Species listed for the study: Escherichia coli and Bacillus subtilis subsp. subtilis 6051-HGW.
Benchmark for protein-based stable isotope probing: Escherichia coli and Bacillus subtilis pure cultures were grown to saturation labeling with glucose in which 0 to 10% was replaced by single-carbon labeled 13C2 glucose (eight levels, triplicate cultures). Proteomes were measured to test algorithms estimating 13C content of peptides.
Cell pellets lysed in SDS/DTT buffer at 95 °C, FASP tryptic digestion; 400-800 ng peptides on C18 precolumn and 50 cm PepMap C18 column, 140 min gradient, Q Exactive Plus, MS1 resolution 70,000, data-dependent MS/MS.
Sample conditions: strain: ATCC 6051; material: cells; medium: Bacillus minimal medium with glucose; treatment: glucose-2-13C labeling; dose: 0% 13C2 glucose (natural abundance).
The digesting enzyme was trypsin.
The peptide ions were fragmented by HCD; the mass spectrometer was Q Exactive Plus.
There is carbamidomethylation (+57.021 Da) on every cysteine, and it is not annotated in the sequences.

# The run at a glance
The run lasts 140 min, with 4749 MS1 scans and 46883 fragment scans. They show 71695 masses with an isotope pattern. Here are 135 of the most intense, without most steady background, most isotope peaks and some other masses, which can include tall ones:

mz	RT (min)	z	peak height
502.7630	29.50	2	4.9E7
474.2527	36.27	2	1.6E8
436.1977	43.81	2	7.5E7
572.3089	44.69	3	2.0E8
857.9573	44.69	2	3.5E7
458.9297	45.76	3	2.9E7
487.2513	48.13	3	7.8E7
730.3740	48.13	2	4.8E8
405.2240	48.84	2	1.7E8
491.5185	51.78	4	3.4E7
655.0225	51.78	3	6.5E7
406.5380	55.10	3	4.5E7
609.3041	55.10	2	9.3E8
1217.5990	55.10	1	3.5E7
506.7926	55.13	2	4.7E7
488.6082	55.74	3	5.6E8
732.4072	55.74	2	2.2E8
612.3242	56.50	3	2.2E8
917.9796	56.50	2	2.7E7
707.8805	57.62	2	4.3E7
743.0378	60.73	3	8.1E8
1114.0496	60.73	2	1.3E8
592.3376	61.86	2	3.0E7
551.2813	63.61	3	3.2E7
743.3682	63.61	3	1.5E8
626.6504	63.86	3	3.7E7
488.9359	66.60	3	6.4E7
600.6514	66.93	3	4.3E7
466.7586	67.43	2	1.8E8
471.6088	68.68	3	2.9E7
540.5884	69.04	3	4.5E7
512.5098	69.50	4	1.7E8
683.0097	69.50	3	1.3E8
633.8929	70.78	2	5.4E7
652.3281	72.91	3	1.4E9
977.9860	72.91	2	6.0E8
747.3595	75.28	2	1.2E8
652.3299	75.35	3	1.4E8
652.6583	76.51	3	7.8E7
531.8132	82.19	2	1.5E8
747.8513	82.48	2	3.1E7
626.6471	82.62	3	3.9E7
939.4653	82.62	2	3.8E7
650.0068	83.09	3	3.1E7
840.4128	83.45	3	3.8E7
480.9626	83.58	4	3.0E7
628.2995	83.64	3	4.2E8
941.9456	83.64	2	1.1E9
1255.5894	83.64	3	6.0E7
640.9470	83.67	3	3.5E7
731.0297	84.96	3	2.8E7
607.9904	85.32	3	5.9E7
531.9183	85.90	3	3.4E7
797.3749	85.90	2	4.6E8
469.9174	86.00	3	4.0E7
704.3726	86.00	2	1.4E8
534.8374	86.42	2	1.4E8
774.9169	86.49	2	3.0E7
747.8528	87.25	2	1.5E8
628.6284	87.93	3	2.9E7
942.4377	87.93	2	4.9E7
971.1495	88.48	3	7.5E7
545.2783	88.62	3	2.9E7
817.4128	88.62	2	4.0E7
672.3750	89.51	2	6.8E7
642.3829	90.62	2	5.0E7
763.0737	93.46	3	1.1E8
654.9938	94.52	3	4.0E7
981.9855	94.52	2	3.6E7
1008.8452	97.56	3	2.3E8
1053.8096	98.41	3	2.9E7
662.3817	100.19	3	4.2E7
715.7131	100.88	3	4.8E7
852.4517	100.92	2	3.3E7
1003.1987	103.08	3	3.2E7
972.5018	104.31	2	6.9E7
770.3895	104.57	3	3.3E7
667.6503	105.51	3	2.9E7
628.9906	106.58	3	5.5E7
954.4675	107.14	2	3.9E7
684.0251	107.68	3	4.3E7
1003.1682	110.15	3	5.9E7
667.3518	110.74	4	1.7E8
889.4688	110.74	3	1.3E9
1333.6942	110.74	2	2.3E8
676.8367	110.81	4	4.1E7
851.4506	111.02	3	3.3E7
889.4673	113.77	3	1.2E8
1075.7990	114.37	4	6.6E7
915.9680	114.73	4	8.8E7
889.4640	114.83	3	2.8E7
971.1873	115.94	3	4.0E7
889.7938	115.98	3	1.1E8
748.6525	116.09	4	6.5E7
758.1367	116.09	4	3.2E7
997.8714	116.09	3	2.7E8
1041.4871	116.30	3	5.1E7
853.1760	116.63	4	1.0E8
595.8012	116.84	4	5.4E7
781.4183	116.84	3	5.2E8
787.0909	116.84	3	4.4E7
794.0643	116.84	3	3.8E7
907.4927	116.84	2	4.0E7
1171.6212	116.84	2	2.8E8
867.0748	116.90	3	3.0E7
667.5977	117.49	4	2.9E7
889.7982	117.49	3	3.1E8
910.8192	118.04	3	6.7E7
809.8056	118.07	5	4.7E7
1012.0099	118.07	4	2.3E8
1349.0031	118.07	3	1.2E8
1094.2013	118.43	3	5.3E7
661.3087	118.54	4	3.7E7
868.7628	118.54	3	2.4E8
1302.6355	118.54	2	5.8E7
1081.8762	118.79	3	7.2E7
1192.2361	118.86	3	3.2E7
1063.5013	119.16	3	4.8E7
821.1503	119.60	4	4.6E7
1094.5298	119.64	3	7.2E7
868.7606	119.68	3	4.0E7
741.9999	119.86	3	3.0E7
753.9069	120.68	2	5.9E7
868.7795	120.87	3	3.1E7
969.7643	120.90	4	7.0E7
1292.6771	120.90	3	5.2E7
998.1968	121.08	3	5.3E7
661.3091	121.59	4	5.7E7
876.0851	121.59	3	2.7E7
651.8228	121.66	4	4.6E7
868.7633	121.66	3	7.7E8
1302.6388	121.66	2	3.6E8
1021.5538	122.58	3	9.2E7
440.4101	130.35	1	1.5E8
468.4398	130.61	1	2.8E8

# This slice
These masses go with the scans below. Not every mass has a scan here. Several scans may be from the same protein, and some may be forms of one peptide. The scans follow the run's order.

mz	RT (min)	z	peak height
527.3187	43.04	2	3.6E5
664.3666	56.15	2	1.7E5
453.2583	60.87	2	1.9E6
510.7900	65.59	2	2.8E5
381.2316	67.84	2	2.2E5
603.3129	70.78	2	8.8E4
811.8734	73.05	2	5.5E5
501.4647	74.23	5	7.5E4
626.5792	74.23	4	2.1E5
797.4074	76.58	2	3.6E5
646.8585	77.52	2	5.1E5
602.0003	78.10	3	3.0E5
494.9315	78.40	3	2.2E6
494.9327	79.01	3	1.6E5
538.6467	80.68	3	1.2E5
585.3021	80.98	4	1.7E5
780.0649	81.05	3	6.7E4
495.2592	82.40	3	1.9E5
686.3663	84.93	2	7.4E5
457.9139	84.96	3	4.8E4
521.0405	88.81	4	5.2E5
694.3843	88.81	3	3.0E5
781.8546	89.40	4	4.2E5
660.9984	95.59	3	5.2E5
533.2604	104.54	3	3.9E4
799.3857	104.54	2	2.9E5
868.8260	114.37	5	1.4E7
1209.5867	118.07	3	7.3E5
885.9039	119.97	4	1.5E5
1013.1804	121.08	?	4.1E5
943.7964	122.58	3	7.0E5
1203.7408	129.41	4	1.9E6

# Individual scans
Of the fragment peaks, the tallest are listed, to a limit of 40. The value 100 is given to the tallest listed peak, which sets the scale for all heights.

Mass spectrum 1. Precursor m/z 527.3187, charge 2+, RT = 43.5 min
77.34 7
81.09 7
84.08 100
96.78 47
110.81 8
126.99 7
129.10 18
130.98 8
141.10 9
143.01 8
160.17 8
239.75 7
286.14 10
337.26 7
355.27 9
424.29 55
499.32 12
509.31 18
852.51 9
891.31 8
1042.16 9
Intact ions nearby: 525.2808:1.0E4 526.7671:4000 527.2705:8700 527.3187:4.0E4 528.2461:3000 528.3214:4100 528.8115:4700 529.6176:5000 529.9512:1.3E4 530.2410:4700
Assignments: y1-H2O+ 129.10 | imm K-NH3 84.08
Peptide call: KSIYSLKSK (prob. 0.60)
Source protein: Uncharacterized protein (J5227_08220, A0A8I2B8D0), if the peptide is right

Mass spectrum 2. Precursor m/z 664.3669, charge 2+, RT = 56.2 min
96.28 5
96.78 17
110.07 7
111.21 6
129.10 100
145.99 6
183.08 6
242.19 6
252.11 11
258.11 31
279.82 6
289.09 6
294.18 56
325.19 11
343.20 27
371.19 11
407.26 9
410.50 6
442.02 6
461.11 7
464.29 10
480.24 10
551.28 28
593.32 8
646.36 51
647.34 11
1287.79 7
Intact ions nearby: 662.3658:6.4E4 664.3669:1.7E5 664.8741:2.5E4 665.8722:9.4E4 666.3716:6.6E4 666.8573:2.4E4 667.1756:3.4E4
Assignments: b4+ 480.24 | b5+ +A 551.28 | y1-H2O+ 129.10 | b6-H2O+ 646.36 | b6-NH3+ 647.34
Peptide call: KTSYALPSGIYK (prob. 0.60)
Source protein: N-acetylmuramoyl-L-alanine amidase (SC09_contig4orf00299, A0A0D1KB67), if the peptide is right

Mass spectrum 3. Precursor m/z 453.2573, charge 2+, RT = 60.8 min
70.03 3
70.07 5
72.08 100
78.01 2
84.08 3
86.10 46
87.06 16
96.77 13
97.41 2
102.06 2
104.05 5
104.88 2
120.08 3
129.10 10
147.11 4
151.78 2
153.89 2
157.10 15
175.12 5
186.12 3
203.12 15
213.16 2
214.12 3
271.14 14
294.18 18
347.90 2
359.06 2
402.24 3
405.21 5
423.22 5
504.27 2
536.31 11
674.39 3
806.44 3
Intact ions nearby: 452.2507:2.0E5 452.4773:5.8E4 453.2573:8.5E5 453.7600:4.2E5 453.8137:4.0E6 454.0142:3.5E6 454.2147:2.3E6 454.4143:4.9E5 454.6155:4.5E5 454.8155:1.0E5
Assignments: y1+ +K 147.11 | y2+ +F 294.18 | y3+ +E 423.22 | y4+ +I 536.31 | y7+ +GNV 806.44 | b2+ +VG 157.10 | b3+ +N 271.14 | y3-H2O+ 405.21 | a2+ 129.10 | internal NV-CO 186.12 | internal VI 213.16 | internal NV 214.12 | imm V 72.08 | imm K-NH3 84.08 | imm L/I 86.10 | imm N 87.06 | imm E 102.06 | imm F 120.08
Peptide call: VGNVIEFK (prob. 0.99)
Source protein: Uncharacterized protein YkvS (ykvS, O31684)

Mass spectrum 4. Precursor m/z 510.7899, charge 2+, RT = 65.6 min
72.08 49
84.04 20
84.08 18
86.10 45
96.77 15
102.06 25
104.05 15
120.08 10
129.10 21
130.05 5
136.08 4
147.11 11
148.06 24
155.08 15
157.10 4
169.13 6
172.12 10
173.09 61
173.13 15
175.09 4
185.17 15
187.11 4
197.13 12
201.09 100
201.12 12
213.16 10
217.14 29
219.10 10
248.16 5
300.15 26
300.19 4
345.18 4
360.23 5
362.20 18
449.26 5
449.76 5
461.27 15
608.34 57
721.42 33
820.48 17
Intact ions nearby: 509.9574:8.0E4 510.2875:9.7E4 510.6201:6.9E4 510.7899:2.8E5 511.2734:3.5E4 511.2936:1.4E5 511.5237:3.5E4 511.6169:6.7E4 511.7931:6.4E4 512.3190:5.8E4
Assignments: y1+ +K 147.11 | y2+ +T 248.16 | y3+ +N 362.20 | y4+ +V 461.27 | y5+ +F 608.34 | y6+ +L 721.42 | y7+ +V 820.48 | b2+ +AE 201.09 | b3+ +V 300.15 | y1-H2O+ 129.10 | y3-NH3+ 345.18 | a2+ 173.09 | internal VL-CO 185.17 | internal VL 213.16 | internal VLF 360.23 | imm V 72.08 | imm E-H2O 84.04 | imm K-NH3 84.08 | imm L/I 86.10 | imm E 102.06 | imm F 120.08
Peptide call: AEVLFVNTK (prob. 0.99)
Source protein: Uncharacterized protein YdjI (ydjI, O34789)

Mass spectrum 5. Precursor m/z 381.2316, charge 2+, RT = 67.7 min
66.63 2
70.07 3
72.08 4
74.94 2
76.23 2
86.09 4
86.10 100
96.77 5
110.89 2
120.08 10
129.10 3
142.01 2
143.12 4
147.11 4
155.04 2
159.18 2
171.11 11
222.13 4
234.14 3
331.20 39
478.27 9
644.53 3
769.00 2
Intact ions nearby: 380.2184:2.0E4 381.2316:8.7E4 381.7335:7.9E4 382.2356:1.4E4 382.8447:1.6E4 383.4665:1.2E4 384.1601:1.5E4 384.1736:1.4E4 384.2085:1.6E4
Assignments: y1+ +K 147.11 | y2+ +S 234.14 | y3+ +P 331.20 | y4+ +F 478.27 | b2+ +LG 171.11 | y1-H2O+ 129.10 | a2+ 143.12 | imm P 70.07 | imm L/I 86.10 | imm F 120.08
Peptide call: LGLFPSK (prob. 0.99)
Source protein: Methylthioribose kinase (mtnK, O31663)

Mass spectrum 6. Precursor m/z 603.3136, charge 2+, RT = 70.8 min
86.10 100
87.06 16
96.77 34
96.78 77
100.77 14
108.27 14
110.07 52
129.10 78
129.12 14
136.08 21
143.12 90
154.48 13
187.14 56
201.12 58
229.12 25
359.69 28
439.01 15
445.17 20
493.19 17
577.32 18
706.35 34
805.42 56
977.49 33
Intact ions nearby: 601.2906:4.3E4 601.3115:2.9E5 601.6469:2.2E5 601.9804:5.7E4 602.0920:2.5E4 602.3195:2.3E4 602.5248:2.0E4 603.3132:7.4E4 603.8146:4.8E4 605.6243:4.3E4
Assignments: y5+ 577.32 | y6+ +E 706.35 | y7+ +V 805.42 | y9+ +TA 977.49 | b2+ +VE 229.12 | a2+ 201.12 | imm L/I 86.10
Peptide call: VETAVESLMAR (prob. 0.90)
Source protein: Glycerol-3-phosphate dehydrogenase [NAD(P)+] (gpsA, P46919)

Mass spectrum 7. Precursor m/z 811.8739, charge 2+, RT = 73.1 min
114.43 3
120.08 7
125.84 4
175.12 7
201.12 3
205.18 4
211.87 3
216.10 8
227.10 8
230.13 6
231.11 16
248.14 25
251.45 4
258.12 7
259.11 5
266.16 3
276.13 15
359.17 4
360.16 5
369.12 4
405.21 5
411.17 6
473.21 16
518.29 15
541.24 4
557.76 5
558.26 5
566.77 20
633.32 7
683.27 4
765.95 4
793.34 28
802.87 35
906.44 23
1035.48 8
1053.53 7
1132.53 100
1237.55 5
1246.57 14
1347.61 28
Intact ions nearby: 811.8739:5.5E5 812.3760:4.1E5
Assignments: y1+ +R 175.12 | y3+ +TE 405.21 | y4+ +I 518.29 | y5+ +D 633.32 | y6+ +C 793.34 | y7+ +L 906.44 | y8+ +E 1035.48 | y9+ +P 1132.53 | y9++ 566.77 | y10+ +N 1246.57 | y11+ +T 1347.61 | b2+ +QF 276.13 | y9-H2O++ 557.76 | y9-NH3++ 558.26 | b2-H2O+ 258.12 | b2-NH3+ 259.11 | b3-H2O+ 359.17 | b3-NH3+ 360.16 | b4-H2O+ 473.21 | a2+ 248.14 | precursor-H2O++ 802.87 | internal TN 216.10 | internal PE 227.10 | imm F 120.08
Peptide call: QFTNPELCDITER (prob. 0.99)
Source protein: Methylthioribose kinase (mtnK, O31663)

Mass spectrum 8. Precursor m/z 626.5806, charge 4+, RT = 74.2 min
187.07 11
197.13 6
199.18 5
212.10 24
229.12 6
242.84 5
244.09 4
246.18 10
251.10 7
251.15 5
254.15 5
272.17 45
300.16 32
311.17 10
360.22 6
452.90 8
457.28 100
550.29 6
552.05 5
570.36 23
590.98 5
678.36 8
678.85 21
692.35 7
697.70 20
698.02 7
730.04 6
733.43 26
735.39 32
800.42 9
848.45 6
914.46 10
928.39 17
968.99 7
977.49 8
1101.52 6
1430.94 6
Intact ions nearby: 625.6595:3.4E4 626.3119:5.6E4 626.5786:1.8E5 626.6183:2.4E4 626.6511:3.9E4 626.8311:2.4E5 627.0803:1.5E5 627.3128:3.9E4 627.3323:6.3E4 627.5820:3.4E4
Assignments: y2+ +VK 246.18 | y3+ +N 360.22 | y4+ +P 457.28 | y5+ +L 570.36 | y6+ +Y 733.43 | y7+ +D 848.45 | y11++ 678.85 | y11+++ 452.90 | y12++ +L 735.39 | y16++ 977.49 | y17+++ +H 697.70 | b2+ +AD 187.07 | b3+ +L 300.16 | b5+ +IH 550.29 | b6+ +Q 678.36 | b15+++ 590.98 | y16-NH3++ 968.99 | internal PN 212.10 | internal DL 229.12 | internal NE 244.09 | internal IH 251.15 | internal PNV 311.17
Peptide call: ADLIHQINELHENKDYLPNVK (prob. 0.99)
Source protein: Glycerol-3-phosphate dehydrogenase [NAD(P)+] (gpsA, P46919)

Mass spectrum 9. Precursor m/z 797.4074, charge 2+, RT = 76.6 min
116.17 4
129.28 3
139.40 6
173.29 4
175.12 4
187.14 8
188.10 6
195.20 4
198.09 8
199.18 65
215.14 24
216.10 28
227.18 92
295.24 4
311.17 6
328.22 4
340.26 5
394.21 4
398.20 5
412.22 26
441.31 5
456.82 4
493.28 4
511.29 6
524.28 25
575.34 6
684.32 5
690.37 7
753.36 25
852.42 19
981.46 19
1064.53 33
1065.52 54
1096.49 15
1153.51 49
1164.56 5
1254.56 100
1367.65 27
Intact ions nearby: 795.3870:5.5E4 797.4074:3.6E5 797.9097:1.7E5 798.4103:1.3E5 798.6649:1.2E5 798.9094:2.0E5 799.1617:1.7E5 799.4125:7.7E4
Assignments: y1+ +R 175.12 | y4+ +SYV 524.28 | y6+ +ND 753.36 | y7+ +V 852.42 | y8+ +E 981.46 | y9+ +D 1096.49 | y10+ +G 1153.51 | y11+ +T 1254.56 | y12+ +I 1367.65 | y12++ 684.32 | b2+ +LL 227.18 | b3+ +I 340.26 | b4+ +T 441.31 | a2+ 199.18 | internal IT-CO 187.14 | internal IT 215.14 | internal LIT 328.22
Peptide call: LLITGDEVNDSYVR (prob. 0.99)
Source protein: Uncharacterized HTH-type transcriptional regulator YdeS (ydeS, P96676)

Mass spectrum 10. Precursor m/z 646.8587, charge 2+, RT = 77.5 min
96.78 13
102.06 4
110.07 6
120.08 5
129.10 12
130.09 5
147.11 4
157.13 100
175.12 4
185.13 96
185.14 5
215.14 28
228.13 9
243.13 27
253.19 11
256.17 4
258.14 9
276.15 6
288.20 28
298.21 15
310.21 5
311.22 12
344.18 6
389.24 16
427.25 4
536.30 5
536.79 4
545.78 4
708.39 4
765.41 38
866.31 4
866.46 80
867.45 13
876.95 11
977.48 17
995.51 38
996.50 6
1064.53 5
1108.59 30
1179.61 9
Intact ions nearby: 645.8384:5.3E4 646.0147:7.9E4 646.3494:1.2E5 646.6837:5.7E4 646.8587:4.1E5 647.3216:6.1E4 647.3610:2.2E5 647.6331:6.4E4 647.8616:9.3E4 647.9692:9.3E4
Assignments: y1+ +K 147.11 | y2+ +E 276.15 | y3+ +I 389.24 | y4+ +F 536.30 | y6+ +TA 708.39 | y7+ +G 765.41 | y8+ +T 866.46 | y9+ +E 995.51 | y10+ +L 1108.59 | y11+ +A 1179.61 | b2+ +LA 185.13 | b3+ +L 298.21 | b4+ +E 427.25 | y1-H2O+ 129.10 | y1-NH3+ 130.09 | y2-H2O+ 258.14 | y9-H2O+ 977.48 | y10-H2O++ 545.78 | a2+ 157.13 | internal LE-CO 215.14 | internal LE 243.13 | internal LET 344.18 | imm E 102.06 | imm F 120.08
Peptide call: LALETGTAFIEK (prob. 0.99)
Source protein: Methylthioribose kinase (mtnK, O31663)

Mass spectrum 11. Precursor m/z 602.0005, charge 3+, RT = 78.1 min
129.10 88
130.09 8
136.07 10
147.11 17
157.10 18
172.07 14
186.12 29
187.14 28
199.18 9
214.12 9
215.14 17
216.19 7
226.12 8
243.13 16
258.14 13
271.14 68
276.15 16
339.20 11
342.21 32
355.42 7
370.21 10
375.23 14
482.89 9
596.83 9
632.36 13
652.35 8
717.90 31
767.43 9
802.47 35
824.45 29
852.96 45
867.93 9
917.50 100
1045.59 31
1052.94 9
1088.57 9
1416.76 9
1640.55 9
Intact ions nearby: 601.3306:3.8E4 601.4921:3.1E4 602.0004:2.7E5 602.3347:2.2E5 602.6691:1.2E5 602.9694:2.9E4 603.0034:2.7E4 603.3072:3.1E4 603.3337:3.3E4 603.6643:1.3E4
Relative to scan 3, the neutral mass is about 898.48 Da heavier. The peaks in common include scan 3's b2+, b3+ and y1+.
Assignments: y1+ +K 147.11 | y2+ +E 276.15 | y3+ +V 375.23 | y6+ +TGV 632.36 | y8+ +GL 802.47 | y9+ +N(deam) 917.50 | y10+ +K 1045.59 | y11++ +F 596.83 | y13++ +IE 717.90 | y14++ +V 767.43 | y15++ +N 824.45 | y16++ +G 852.96 | b2+ +VG 157.10 | b3+ +N 271.14 | b4+ +V 370.21 | y1-NH3+ 130.09 | y2-H2O+ 258.14 | y12-H2O++ 652.35 | y13-H2O+ 1416.76 | a2+ 129.10 | a4+ 342.21 | internal GN 172.07 | internal NV-CO 186.12 | internal LT-CO 187.14 | internal NV 214.12 | internal LT 215.14 | internal IE 243.13
Peptide call: VGNVIEFKN(deam)GLTGVVEK (prob. 0.99)
Source protein: Uncharacterized protein YkvS (ykvS, O31684)

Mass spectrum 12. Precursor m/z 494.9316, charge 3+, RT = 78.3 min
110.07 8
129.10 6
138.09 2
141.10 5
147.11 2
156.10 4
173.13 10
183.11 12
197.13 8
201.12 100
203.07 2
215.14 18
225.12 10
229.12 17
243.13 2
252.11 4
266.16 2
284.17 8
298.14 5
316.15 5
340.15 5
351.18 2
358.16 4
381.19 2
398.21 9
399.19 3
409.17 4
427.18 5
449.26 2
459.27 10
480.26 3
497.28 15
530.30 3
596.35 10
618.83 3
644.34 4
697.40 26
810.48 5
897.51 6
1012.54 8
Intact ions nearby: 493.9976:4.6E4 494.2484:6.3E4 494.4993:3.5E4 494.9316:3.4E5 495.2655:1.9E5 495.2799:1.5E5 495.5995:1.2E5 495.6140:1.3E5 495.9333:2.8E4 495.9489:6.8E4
Assignments: y1+ +K 147.11 | y2+ +H 284.17 | y3+ +N 398.21 | y4+ +V 497.28 | y5+ +V 596.35 | y6+ +T 697.40 | y7+ +L 810.48 | y8+ +S 897.51 | y8++ 449.26 | y9+ +D 1012.54 | b2+ +DL 229.12 | b3+ +E 358.16 | y1-H2O+ 129.10 | y2-H2O+ 266.16 | y3-NH3+ 381.19 | y4-NH3+ 480.26 | y11-H2O++ 618.83 | b3-H2O+ 340.15 | a2+ 201.12 | internal LT-H2O 197.13 | internal DS 203.07 | internal LT 215.14 | internal LE-H2O 225.12 | internal LE 243.13 | internal NH 252.11 | internal LDS-H2O 298.14 | internal LDS 316.15 | internal VNH 351.18 | imm H 110.07
Peptide call: DLELDSLTVVNHK (prob. 0.99)
Source protein: Uncharacterized protein YkvS (ykvS, O31684)

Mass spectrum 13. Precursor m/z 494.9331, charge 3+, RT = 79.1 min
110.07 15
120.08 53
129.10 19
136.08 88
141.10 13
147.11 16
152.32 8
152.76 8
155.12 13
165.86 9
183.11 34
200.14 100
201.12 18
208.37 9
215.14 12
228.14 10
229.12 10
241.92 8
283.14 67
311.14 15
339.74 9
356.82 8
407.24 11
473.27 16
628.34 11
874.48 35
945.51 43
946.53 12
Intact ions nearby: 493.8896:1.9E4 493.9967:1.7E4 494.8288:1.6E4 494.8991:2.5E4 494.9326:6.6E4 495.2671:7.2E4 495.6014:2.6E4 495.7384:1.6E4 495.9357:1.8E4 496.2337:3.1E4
Assignments: y1+ +K 147.11 | y7+ 874.48 | y8+ +A 945.51 | y8++ 473.27 | y10++ +YF 628.34 | b2+ +NI 228.14 | y1-H2O+ 129.10 | a2+ 200.14 | internal DI-CO 201.12 | internal DI 229.12 | internal YF-CO 283.14 | internal YF 311.14 | imm F 120.08 | imm Y 136.08
Peptide call: NIYFADIEKLEK (prob. 0.90)
Source protein: Putative 8-oxo-dGTP diphosphatase YtkD (ytkD, O35013)

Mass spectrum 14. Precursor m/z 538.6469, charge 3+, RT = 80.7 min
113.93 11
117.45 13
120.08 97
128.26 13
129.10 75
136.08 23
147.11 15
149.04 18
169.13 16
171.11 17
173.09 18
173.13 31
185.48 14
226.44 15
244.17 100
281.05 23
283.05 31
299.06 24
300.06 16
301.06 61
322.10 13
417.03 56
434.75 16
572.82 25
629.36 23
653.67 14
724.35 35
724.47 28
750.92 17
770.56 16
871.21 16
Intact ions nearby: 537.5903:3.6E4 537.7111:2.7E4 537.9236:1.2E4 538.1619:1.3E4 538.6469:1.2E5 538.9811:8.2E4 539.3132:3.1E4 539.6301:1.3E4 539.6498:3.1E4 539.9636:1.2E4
Assignments: y1+ +K 147.11 | y2+ +P 244.17 | y7+ 724.47 | y11++ 572.82 | y12++ +L 629.36 | y15++ +GVS 750.92 | b2+ +LG 171.11 | y1-H2O+ 129.10 | imm F 120.08
Peptide call: LGVSLTGDFGPVKVPK (prob. 0.90)
Source protein: Signal peptidase I T (sipT, P71013)

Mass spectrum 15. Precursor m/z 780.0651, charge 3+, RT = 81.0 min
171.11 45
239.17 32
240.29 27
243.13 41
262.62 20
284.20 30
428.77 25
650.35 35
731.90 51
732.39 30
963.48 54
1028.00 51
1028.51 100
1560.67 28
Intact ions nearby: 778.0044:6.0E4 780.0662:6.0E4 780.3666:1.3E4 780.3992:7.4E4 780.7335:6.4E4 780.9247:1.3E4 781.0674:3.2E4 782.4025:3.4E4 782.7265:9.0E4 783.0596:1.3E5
Assignments: y6+ 650.35 | y13++ 731.90 | y17++ 963.48 | y18++ +E 1028.00 | b2+ +GL 171.11 | b3+ +I 284.20 | internal IE 243.13 | y18++ M+1 1028.51
Peptide call: GLIEGENYPHLSQHIGEFLGK (prob. 0.90)
Source protein: Methylthioribose kinase (mtnK, O31663)

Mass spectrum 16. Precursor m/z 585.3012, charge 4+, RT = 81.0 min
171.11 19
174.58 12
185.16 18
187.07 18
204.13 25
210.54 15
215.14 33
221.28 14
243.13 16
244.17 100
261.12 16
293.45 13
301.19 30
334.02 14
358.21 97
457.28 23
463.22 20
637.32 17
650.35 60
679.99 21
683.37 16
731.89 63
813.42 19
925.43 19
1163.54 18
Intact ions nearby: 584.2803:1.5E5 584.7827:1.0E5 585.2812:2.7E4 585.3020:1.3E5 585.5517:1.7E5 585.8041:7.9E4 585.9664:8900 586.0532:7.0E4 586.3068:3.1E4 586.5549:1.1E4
The same neutral mass as scan 15, in a different charge state and at about the same time. Shared peaks include scan 15's b2+, y6+ and y13++.
Assignments: y2+ +GK 204.13 | y6+ 650.35 | y12++ 683.37 | y13++ +P 731.89 | y14++ +Y 813.42 | b2+ +GL 171.11
Peptide call: GLIEGENYPHLSQHIGEFLGK (prob. 0.90)
Source protein: Methylthioribose kinase (mtnK, O31663)

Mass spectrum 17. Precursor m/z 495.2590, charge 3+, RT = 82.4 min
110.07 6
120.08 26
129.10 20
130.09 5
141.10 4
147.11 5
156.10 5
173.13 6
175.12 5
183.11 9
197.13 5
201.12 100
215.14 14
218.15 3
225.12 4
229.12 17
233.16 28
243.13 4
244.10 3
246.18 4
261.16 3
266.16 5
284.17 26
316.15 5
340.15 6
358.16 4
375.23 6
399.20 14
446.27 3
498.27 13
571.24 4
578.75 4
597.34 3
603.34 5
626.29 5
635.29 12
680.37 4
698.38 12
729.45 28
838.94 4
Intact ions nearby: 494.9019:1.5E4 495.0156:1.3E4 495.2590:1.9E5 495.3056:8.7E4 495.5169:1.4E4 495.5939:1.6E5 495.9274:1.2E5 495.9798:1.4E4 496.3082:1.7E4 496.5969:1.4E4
Against scan 12, the neutral mass is about 0.98 Da heavier. The peaks in common include that scan's b2+, b3+, y1+ and y2+. Moved by the same mass: that scan's y3+ to 399.20, y4+ to 498.27, y5+ to 597.34, y6+ to 698.38.
Assignments: y1+ +K 147.11 | y2+ +H 284.17 | y3+ +N(deam) 399.20 | y4+ +V 498.27 | y5+ +V 597.34 | y6+ +T 698.38 | b2+ +DL 229.12 | b3+ +E 358.16 | y1-H2O+ 129.10 | y1-NH3+ 130.09 | y2-H2O+ 266.16 | y6-H2O+ 680.37 | b3-H2O+ 340.15 | a2+ 201.12 | internal LT-H2O 197.13 | internal LT 215.14 | internal LE-H2O 225.12 | internal LE 243.13 | internal LDS 316.15 | imm H 110.07
Peptide call: DLELDSLTVVN(deam)HK (prob. 0.99)
Source protein: Uncharacterized protein YkvS (ykvS, O31684)

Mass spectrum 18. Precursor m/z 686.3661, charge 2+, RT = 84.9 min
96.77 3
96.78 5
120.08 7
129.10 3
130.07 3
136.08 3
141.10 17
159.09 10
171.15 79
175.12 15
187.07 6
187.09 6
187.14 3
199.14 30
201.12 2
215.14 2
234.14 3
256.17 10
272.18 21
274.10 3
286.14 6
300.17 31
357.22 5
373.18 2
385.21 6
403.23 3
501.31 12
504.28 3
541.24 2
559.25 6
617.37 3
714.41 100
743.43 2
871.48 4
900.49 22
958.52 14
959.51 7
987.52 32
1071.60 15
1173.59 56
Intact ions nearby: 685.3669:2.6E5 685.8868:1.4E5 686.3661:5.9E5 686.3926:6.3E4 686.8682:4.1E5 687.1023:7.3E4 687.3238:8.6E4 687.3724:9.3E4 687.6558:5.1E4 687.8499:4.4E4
Assignments: y1+ +R 175.12 | y3+ +ID 403.23 | y4+ +T 504.28 | y5+ +L 617.37 | y6+ +P 714.41 | y7+ +W 900.49 | y8+ +S 987.52 | y10+ +GE 1173.59 | b2+ +VV 199.14 | b3+ +G 256.17 | b4+ +E 385.21 | a2+ 171.15 | a4+ 357.22 | internal GE 187.07 | internal LT-CO 187.14 | internal LT 215.14 | internal GES 274.10 | internal VGE 286.14 | imm W 159.09
Peptide call: VVGESWPLTIDR (prob. 0.99)
Source protein: Methylthioribose kinase (mtnK, O31663)

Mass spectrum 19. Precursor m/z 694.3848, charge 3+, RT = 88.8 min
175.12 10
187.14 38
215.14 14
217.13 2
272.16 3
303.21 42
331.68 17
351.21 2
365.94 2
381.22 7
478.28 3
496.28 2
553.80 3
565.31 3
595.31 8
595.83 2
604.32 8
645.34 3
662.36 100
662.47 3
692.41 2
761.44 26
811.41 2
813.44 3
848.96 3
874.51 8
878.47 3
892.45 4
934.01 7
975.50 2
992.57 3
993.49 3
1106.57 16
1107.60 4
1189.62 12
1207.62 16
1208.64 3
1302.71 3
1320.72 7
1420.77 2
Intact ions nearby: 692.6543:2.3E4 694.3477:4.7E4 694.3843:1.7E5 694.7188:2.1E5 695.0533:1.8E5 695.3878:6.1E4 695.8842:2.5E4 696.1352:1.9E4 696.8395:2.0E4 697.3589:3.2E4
Assignments: y1+ +R 175.12 | y2+ +K 303.21 | y4+ +FD 565.31 | y5+ +P 662.36 | y5++ 331.68 | y6+ +V 761.44 | y6++ 381.22 | y7+ +I 874.51 | y14++ 813.44 | y15++ +A 848.96 | y17++ +GL 934.01 | b2+ +TI 215.14 | b3+ +G 272.16 | b7+ 692.41 | b9+ +AD 878.47 | b10++ +L 496.28 | b11+ +D 1106.57 | b11++ 553.80 | b12+ +T 1207.62 | b12++ 604.32 | b13+ +I 1320.72 | y5-NH3+ 645.34 | b12-H2O+ 1189.62 | b12-H2O++ 595.31 | b13-H2O+ 1302.71 | a2+ 187.14
Peptide call: TIGLAHVADLDTIVPFDKR (prob. 0.99)
Source protein: Methylthioribose kinase (mtnK, O31663)

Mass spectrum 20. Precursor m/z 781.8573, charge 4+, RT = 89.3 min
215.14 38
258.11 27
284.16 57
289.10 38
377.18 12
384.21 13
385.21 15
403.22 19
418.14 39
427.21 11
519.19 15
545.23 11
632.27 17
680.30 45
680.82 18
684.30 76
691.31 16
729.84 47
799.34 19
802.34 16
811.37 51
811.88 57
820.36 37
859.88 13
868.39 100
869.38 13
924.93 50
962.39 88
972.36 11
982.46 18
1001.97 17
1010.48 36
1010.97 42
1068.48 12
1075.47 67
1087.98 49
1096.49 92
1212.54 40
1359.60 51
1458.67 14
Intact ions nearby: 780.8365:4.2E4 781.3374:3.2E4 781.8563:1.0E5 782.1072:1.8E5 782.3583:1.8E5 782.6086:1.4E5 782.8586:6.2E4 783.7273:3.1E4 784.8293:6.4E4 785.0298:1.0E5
Assignments: y3+ +HDR 427.21 | y5+ +QE 684.30 | y6+ +D 799.34 | y7+ +Y 962.39 | y8+ +I 1075.47 | y9+ +H 1212.54 | y10+ +F 1359.60 | y10++ 680.30 | y11+ +V 1458.67 | y11++ 729.84 | y12++ +Y 811.37 | y13++ +N 868.39 | y14++ +L 924.93 | y16++ +GN 1010.48 | y18++ +GD 1096.49 | b4+ 403.22 | b6+ +CQ 691.31 | b7+ +E 820.36 | y13-NH3++ 859.88 | y16-NH3++ 1001.97 | y18-NH3++ 1087.98 | b3-H2O+ 284.16 | b4-H2O+ 385.21 | b5-H2O+ 545.23 | b7-H2O+ 802.34 | internal TL 215.14 | internal QE 258.11 | internal CQ 289.10 | internal NYV 377.18 | internal CQE 418.14 | y12++ M+1 811.88
Peptide call: STLTCQEIGDGNLNYVFHIYDQEHDR (prob. 0.99)
Source protein: Methylthioribose kinase (mtnK, O31663)

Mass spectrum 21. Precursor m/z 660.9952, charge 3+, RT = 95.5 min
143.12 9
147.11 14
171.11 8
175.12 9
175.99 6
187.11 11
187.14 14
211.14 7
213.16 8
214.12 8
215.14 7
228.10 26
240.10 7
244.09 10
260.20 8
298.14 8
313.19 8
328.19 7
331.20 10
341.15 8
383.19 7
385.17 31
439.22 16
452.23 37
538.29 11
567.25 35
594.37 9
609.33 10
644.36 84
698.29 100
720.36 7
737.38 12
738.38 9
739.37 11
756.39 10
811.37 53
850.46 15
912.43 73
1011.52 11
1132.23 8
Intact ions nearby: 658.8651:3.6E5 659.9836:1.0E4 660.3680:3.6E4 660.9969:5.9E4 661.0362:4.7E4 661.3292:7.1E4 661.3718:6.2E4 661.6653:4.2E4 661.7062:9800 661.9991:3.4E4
Assignments: y1+ +R 175.12 | y3+ +NY 452.23 | y4+ +D 567.25 | y5+ +M 698.29 | y6+ +I 811.37 | y7+ +T 912.43 | b2+ +VN 214.12 | b7+ 756.39 | b7-H2O+ 738.38 | b7-NH3+ 739.37 | internal SV 187.11 | internal TI-CO 187.14 | internal VI 213.16 | internal TI 215.14 | internal NE 244.09 | internal IVD 328.19
Peptide call: VNENSVIVDVTIMDNYR (prob. 0.99)
Source protein: Uncharacterized protein YkvS (ykvS, O31684)

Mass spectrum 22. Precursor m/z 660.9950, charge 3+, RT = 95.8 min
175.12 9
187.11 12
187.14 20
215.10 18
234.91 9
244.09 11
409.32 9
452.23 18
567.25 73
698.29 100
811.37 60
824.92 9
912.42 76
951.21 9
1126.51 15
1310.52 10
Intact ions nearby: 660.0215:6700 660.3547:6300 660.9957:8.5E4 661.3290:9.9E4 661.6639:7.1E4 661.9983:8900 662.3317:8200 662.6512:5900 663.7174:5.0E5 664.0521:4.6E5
The same precursor as scan 21 and at about the same time. Recurring here: that scan's y1+, y3+, y4+, y5+, y6+ and y7+.
Assignments: y1+ +R 175.12 | y3+ +NY 452.23 | y4+ +D 567.25 | y5+ +M 698.29 | y6+ +I 811.37 | y7+ +T 912.42 | y9+ +DV 1126.51 | internal SV 187.11 | internal VD 215.10 | internal NE 244.09
Peptide call: VNENSVIVDVTIMDNYR (prob. 0.90)
Source protein: Uncharacterized protein YkvS (ykvS, O31684)

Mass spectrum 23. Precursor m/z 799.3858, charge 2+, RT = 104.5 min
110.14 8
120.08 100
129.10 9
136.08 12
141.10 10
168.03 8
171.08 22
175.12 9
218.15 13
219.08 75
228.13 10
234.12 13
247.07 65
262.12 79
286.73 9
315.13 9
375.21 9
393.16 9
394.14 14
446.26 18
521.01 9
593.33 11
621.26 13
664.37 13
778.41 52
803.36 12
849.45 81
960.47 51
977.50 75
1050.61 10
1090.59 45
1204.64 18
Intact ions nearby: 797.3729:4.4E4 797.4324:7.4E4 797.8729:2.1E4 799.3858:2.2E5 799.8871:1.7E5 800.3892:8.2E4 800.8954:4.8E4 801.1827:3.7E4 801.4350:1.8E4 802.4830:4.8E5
Assignments: y2+ +AK 218.15 | y4+ +DI 446.26 | y5+ +F 593.33 | y6+ +A 664.37 | y7+ +N 778.41 | y8+ +A 849.45 | y9+ +Q 977.50 | y10+ +L 1090.59 | y11+ +N 1204.64 | b2+ +DM 247.07 | b3+ +F 394.14 | y1-H2O+ 129.10 | y9-NH3+ 960.47 | a2+ 219.08 | internal FN-CO 234.12 | internal FN 262.12 | internal FNL 375.21 | internal MFN 393.16 | imm F 120.08
Peptide call: DMFNLQANAFDIAK (prob. 0.99)
Source protein: Uncharacterized protein YdjI (ydjI, O34789)

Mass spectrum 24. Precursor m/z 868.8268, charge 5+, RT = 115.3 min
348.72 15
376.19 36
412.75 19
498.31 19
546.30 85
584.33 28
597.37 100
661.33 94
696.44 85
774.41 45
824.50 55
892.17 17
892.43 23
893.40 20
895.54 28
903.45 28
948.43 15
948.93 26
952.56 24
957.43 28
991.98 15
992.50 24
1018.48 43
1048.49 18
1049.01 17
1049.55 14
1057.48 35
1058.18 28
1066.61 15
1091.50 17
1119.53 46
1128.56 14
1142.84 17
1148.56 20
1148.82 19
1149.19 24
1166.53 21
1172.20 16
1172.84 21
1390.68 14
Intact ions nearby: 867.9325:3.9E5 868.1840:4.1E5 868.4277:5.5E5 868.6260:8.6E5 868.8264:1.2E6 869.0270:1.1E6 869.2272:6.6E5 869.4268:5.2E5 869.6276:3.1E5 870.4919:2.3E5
Assignments: nothing assigned
Peptide call: no peptide assigned
Several fragments fit a peptide of similar m/z: ATDLQSIQDEISALTDEIDGISNR (3+), giving y3+ 376.19 | y5+ 546.30 | y6+ 661.33 | y7+ 774.41 | y8+ 903.45 | y9+ 1018.48 | y10+ 1119.53 | y13+ 1390.68

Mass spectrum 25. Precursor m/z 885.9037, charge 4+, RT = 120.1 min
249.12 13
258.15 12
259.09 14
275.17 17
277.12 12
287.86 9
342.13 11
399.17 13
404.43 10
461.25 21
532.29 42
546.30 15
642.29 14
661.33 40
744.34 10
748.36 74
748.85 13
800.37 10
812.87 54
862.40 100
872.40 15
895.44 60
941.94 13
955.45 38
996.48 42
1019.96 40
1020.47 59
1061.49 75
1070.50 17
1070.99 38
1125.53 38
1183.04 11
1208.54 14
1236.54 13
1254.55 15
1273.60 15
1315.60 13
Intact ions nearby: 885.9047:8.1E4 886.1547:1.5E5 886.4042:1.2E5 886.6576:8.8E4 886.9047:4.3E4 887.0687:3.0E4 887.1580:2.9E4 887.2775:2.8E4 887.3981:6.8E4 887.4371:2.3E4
Assignments: y2+ +QK 275.17 | y3+ +W 461.25 | y4+ +A 532.29 | y5+ +E 661.33 | y6+ +S 748.36 | y7+ +F 895.44 | y8+ +T 996.48 | y9+ +E 1125.53 | y10+ +E 1254.55 | y25+++ 1061.49 | b11++ 642.29 | b13++ +VN 748.85 | b14++ +Q 812.87 | b15++ +V 862.40 | b16++ +W 955.45 | b17++ +E 1019.96 | b18++ +T 1070.50 | b20++ +FE 1208.54 | y2-NH3+ 258.15 | y10-H2O+ 1236.54 | y17-H2O++ 1070.99 | internal TF 249.12 | internal EE 259.09 | internal FE 277.12 | b17++ M+1 1020.47
Peptide call: DGADREPLYEHVNQVWETFEETFSEAWQK (prob. 0.99)
Source protein: Methylthioribose kinase (mtnK, O31663)

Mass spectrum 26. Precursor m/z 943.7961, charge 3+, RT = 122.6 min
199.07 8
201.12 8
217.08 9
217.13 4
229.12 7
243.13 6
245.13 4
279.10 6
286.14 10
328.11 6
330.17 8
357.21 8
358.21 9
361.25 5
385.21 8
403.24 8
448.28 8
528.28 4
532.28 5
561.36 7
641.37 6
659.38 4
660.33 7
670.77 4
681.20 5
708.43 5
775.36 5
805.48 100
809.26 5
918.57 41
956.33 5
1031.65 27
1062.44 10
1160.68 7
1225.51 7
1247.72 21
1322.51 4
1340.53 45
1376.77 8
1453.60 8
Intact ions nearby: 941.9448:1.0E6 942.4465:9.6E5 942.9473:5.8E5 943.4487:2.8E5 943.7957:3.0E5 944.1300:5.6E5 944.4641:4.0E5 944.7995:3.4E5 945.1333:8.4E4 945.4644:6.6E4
Assignments: y3+ +TLK 361.25 | y4+ +S 448.28 | y5+ +L 561.36 | y6+ +F 708.43 | y7+ +P 805.48 | y7++ 403.24 | y8+ +I 918.57 | y9+ +I 1031.65 | y11+ +SE 1247.72 | y12+ +E 1376.77 | b2+ +VE 229.12 | b3+ +G 286.14 | b4+ +V 385.21 | b5+ +F 532.28 | b6+ +Q 660.33 | b7+ +D 775.36 | b10+ +DGD 1062.44 | b11+ +Y 1225.51 | b12+ +D 1340.53 | b13+ +I 1453.60 | b12-H2O+ 1322.51 | a2+ 201.12 | a4+ 357.21 | internal ES-H2O 199.07 | internal ES 217.08 | internal PF-CO 217.13 | internal IE 243.13 | internal PF 245.13 | internal DY 279.10 | internal IES 330.17 | internal IPF 358.21 | internal PFLSTL 659.38
Peptide call: VEGVFQDDGDYDIESEIIPFLSTLK (prob. 0.99)
Source protein: Uncharacterized protein YdjI (ydjI, O34789)

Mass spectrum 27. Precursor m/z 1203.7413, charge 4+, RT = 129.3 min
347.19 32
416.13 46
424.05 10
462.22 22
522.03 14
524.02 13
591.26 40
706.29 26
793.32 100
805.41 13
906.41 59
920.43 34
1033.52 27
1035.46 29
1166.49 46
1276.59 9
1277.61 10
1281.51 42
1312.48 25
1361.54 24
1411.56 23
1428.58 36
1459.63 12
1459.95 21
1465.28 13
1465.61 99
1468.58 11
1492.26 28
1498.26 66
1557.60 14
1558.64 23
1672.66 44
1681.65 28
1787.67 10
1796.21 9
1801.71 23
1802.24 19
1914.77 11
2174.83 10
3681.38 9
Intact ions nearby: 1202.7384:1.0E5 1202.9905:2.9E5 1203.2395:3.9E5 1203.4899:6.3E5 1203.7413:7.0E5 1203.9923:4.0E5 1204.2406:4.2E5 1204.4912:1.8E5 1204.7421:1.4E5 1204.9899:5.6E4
Assignments: nothing assigned
Peptide call: no peptide assigned

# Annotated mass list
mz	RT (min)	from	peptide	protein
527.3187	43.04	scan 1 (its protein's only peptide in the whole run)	KSIYSLKSK (uncertain)	Uncharacterized protein (A0A8I2B8D0), if the peptide is right (rests on one peptide)
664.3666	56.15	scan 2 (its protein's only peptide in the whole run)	KTSYALPSGIYK (uncertain)	N-acetylmuramoyl-L-alanine amidase (A0A0D1KB67), if the peptide is right (rests on one peptide)
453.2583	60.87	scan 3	VGNVIEFK	ykvS
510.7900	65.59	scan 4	AEVLFVNTK	ydjI
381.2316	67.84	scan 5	LGLFPSK	mtnK
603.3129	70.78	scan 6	VETAVESLMAR	gpsA
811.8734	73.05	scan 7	QFTNPELCDITER	mtnK
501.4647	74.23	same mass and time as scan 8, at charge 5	ADLIHQINELHENKDYLPNVK	gpsA
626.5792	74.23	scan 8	ADLIHQINELHENKDYLPNVK	gpsA
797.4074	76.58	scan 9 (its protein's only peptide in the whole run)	LLITGDEVNDSYVR	ydeS (rests on one peptide)
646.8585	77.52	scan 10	LALETGTAFIEK	mtnK
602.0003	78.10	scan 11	VGNVIEFKN(deam)GLTGVVEK	ykvS
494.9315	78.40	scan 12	DLELDSLTVVNHK	ykvS
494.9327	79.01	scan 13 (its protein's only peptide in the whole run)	NIYFADIEKLEK	ytkD (rests on one peptide)
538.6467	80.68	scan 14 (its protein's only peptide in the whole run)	LGVSLTGDFGPVKVPK	sipT (rests on one peptide)
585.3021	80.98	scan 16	GLIEGENYPHLSQHIGEFLGK	mtnK
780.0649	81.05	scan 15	GLIEGENYPHLSQHIGEFLGK	mtnK
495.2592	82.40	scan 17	DLELDSLTVVN(deam)HK	ykvS
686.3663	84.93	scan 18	VVGESWPLTIDR	mtnK
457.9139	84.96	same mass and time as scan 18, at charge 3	VVGESWPLTIDR	mtnK
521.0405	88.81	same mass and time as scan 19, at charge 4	TIGLAHVADLDTIVPFDKR	mtnK
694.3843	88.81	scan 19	TIGLAHVADLDTIVPFDKR	mtnK
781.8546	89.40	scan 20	STLTCQEIGDGNLNYVFHIYDQEHDR	mtnK
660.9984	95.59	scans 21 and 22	VNENSVIVDVTIMDNYR	ykvS
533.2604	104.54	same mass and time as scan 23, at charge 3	DMFNLQANAFDIAK	ydjI
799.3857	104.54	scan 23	DMFNLQANAFDIAK	ydjI
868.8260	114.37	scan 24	unassigned	-
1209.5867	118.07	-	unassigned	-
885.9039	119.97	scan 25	DGADREPLYEHVNQVWETFEETFSEAWQK	mtnK
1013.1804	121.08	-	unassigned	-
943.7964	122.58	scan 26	VEGVFQDDGDYDIESEIIPFLSTLK	ydjI
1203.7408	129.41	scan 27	unassigned	-

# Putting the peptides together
- Scans 3, 11, 12, 17, 21 and 22: 4 peptides of Uncharacterized protein YkvS (ykvS, O31684). These scans cover residues 6-52 of its 61 residues.
- Scans 4, 23 and 26: 3 peptides of Uncharacterized protein YdjI (ydjI, O34789). These scans cover residues 53-77, 89-97 and 176-189 of its 323 residues.
- Scans 5, 7, 10, 15, 16, 18, 19, 20 and 25: 8 peptides of Methylthioribose kinase (mtnK, O31663). These scans cover residues 24-56, 69-80, 126-146, 167-179, 278-306, 342-360 and 366-377 of its 397 residues.
- Scans 6 and 8: 2 peptides of Glycerol-3-phosphate dehydrogenase [NAD(P)+] (gpsA, P46919). These scans cover residues 34-54 and 317-327 of its 345 residues.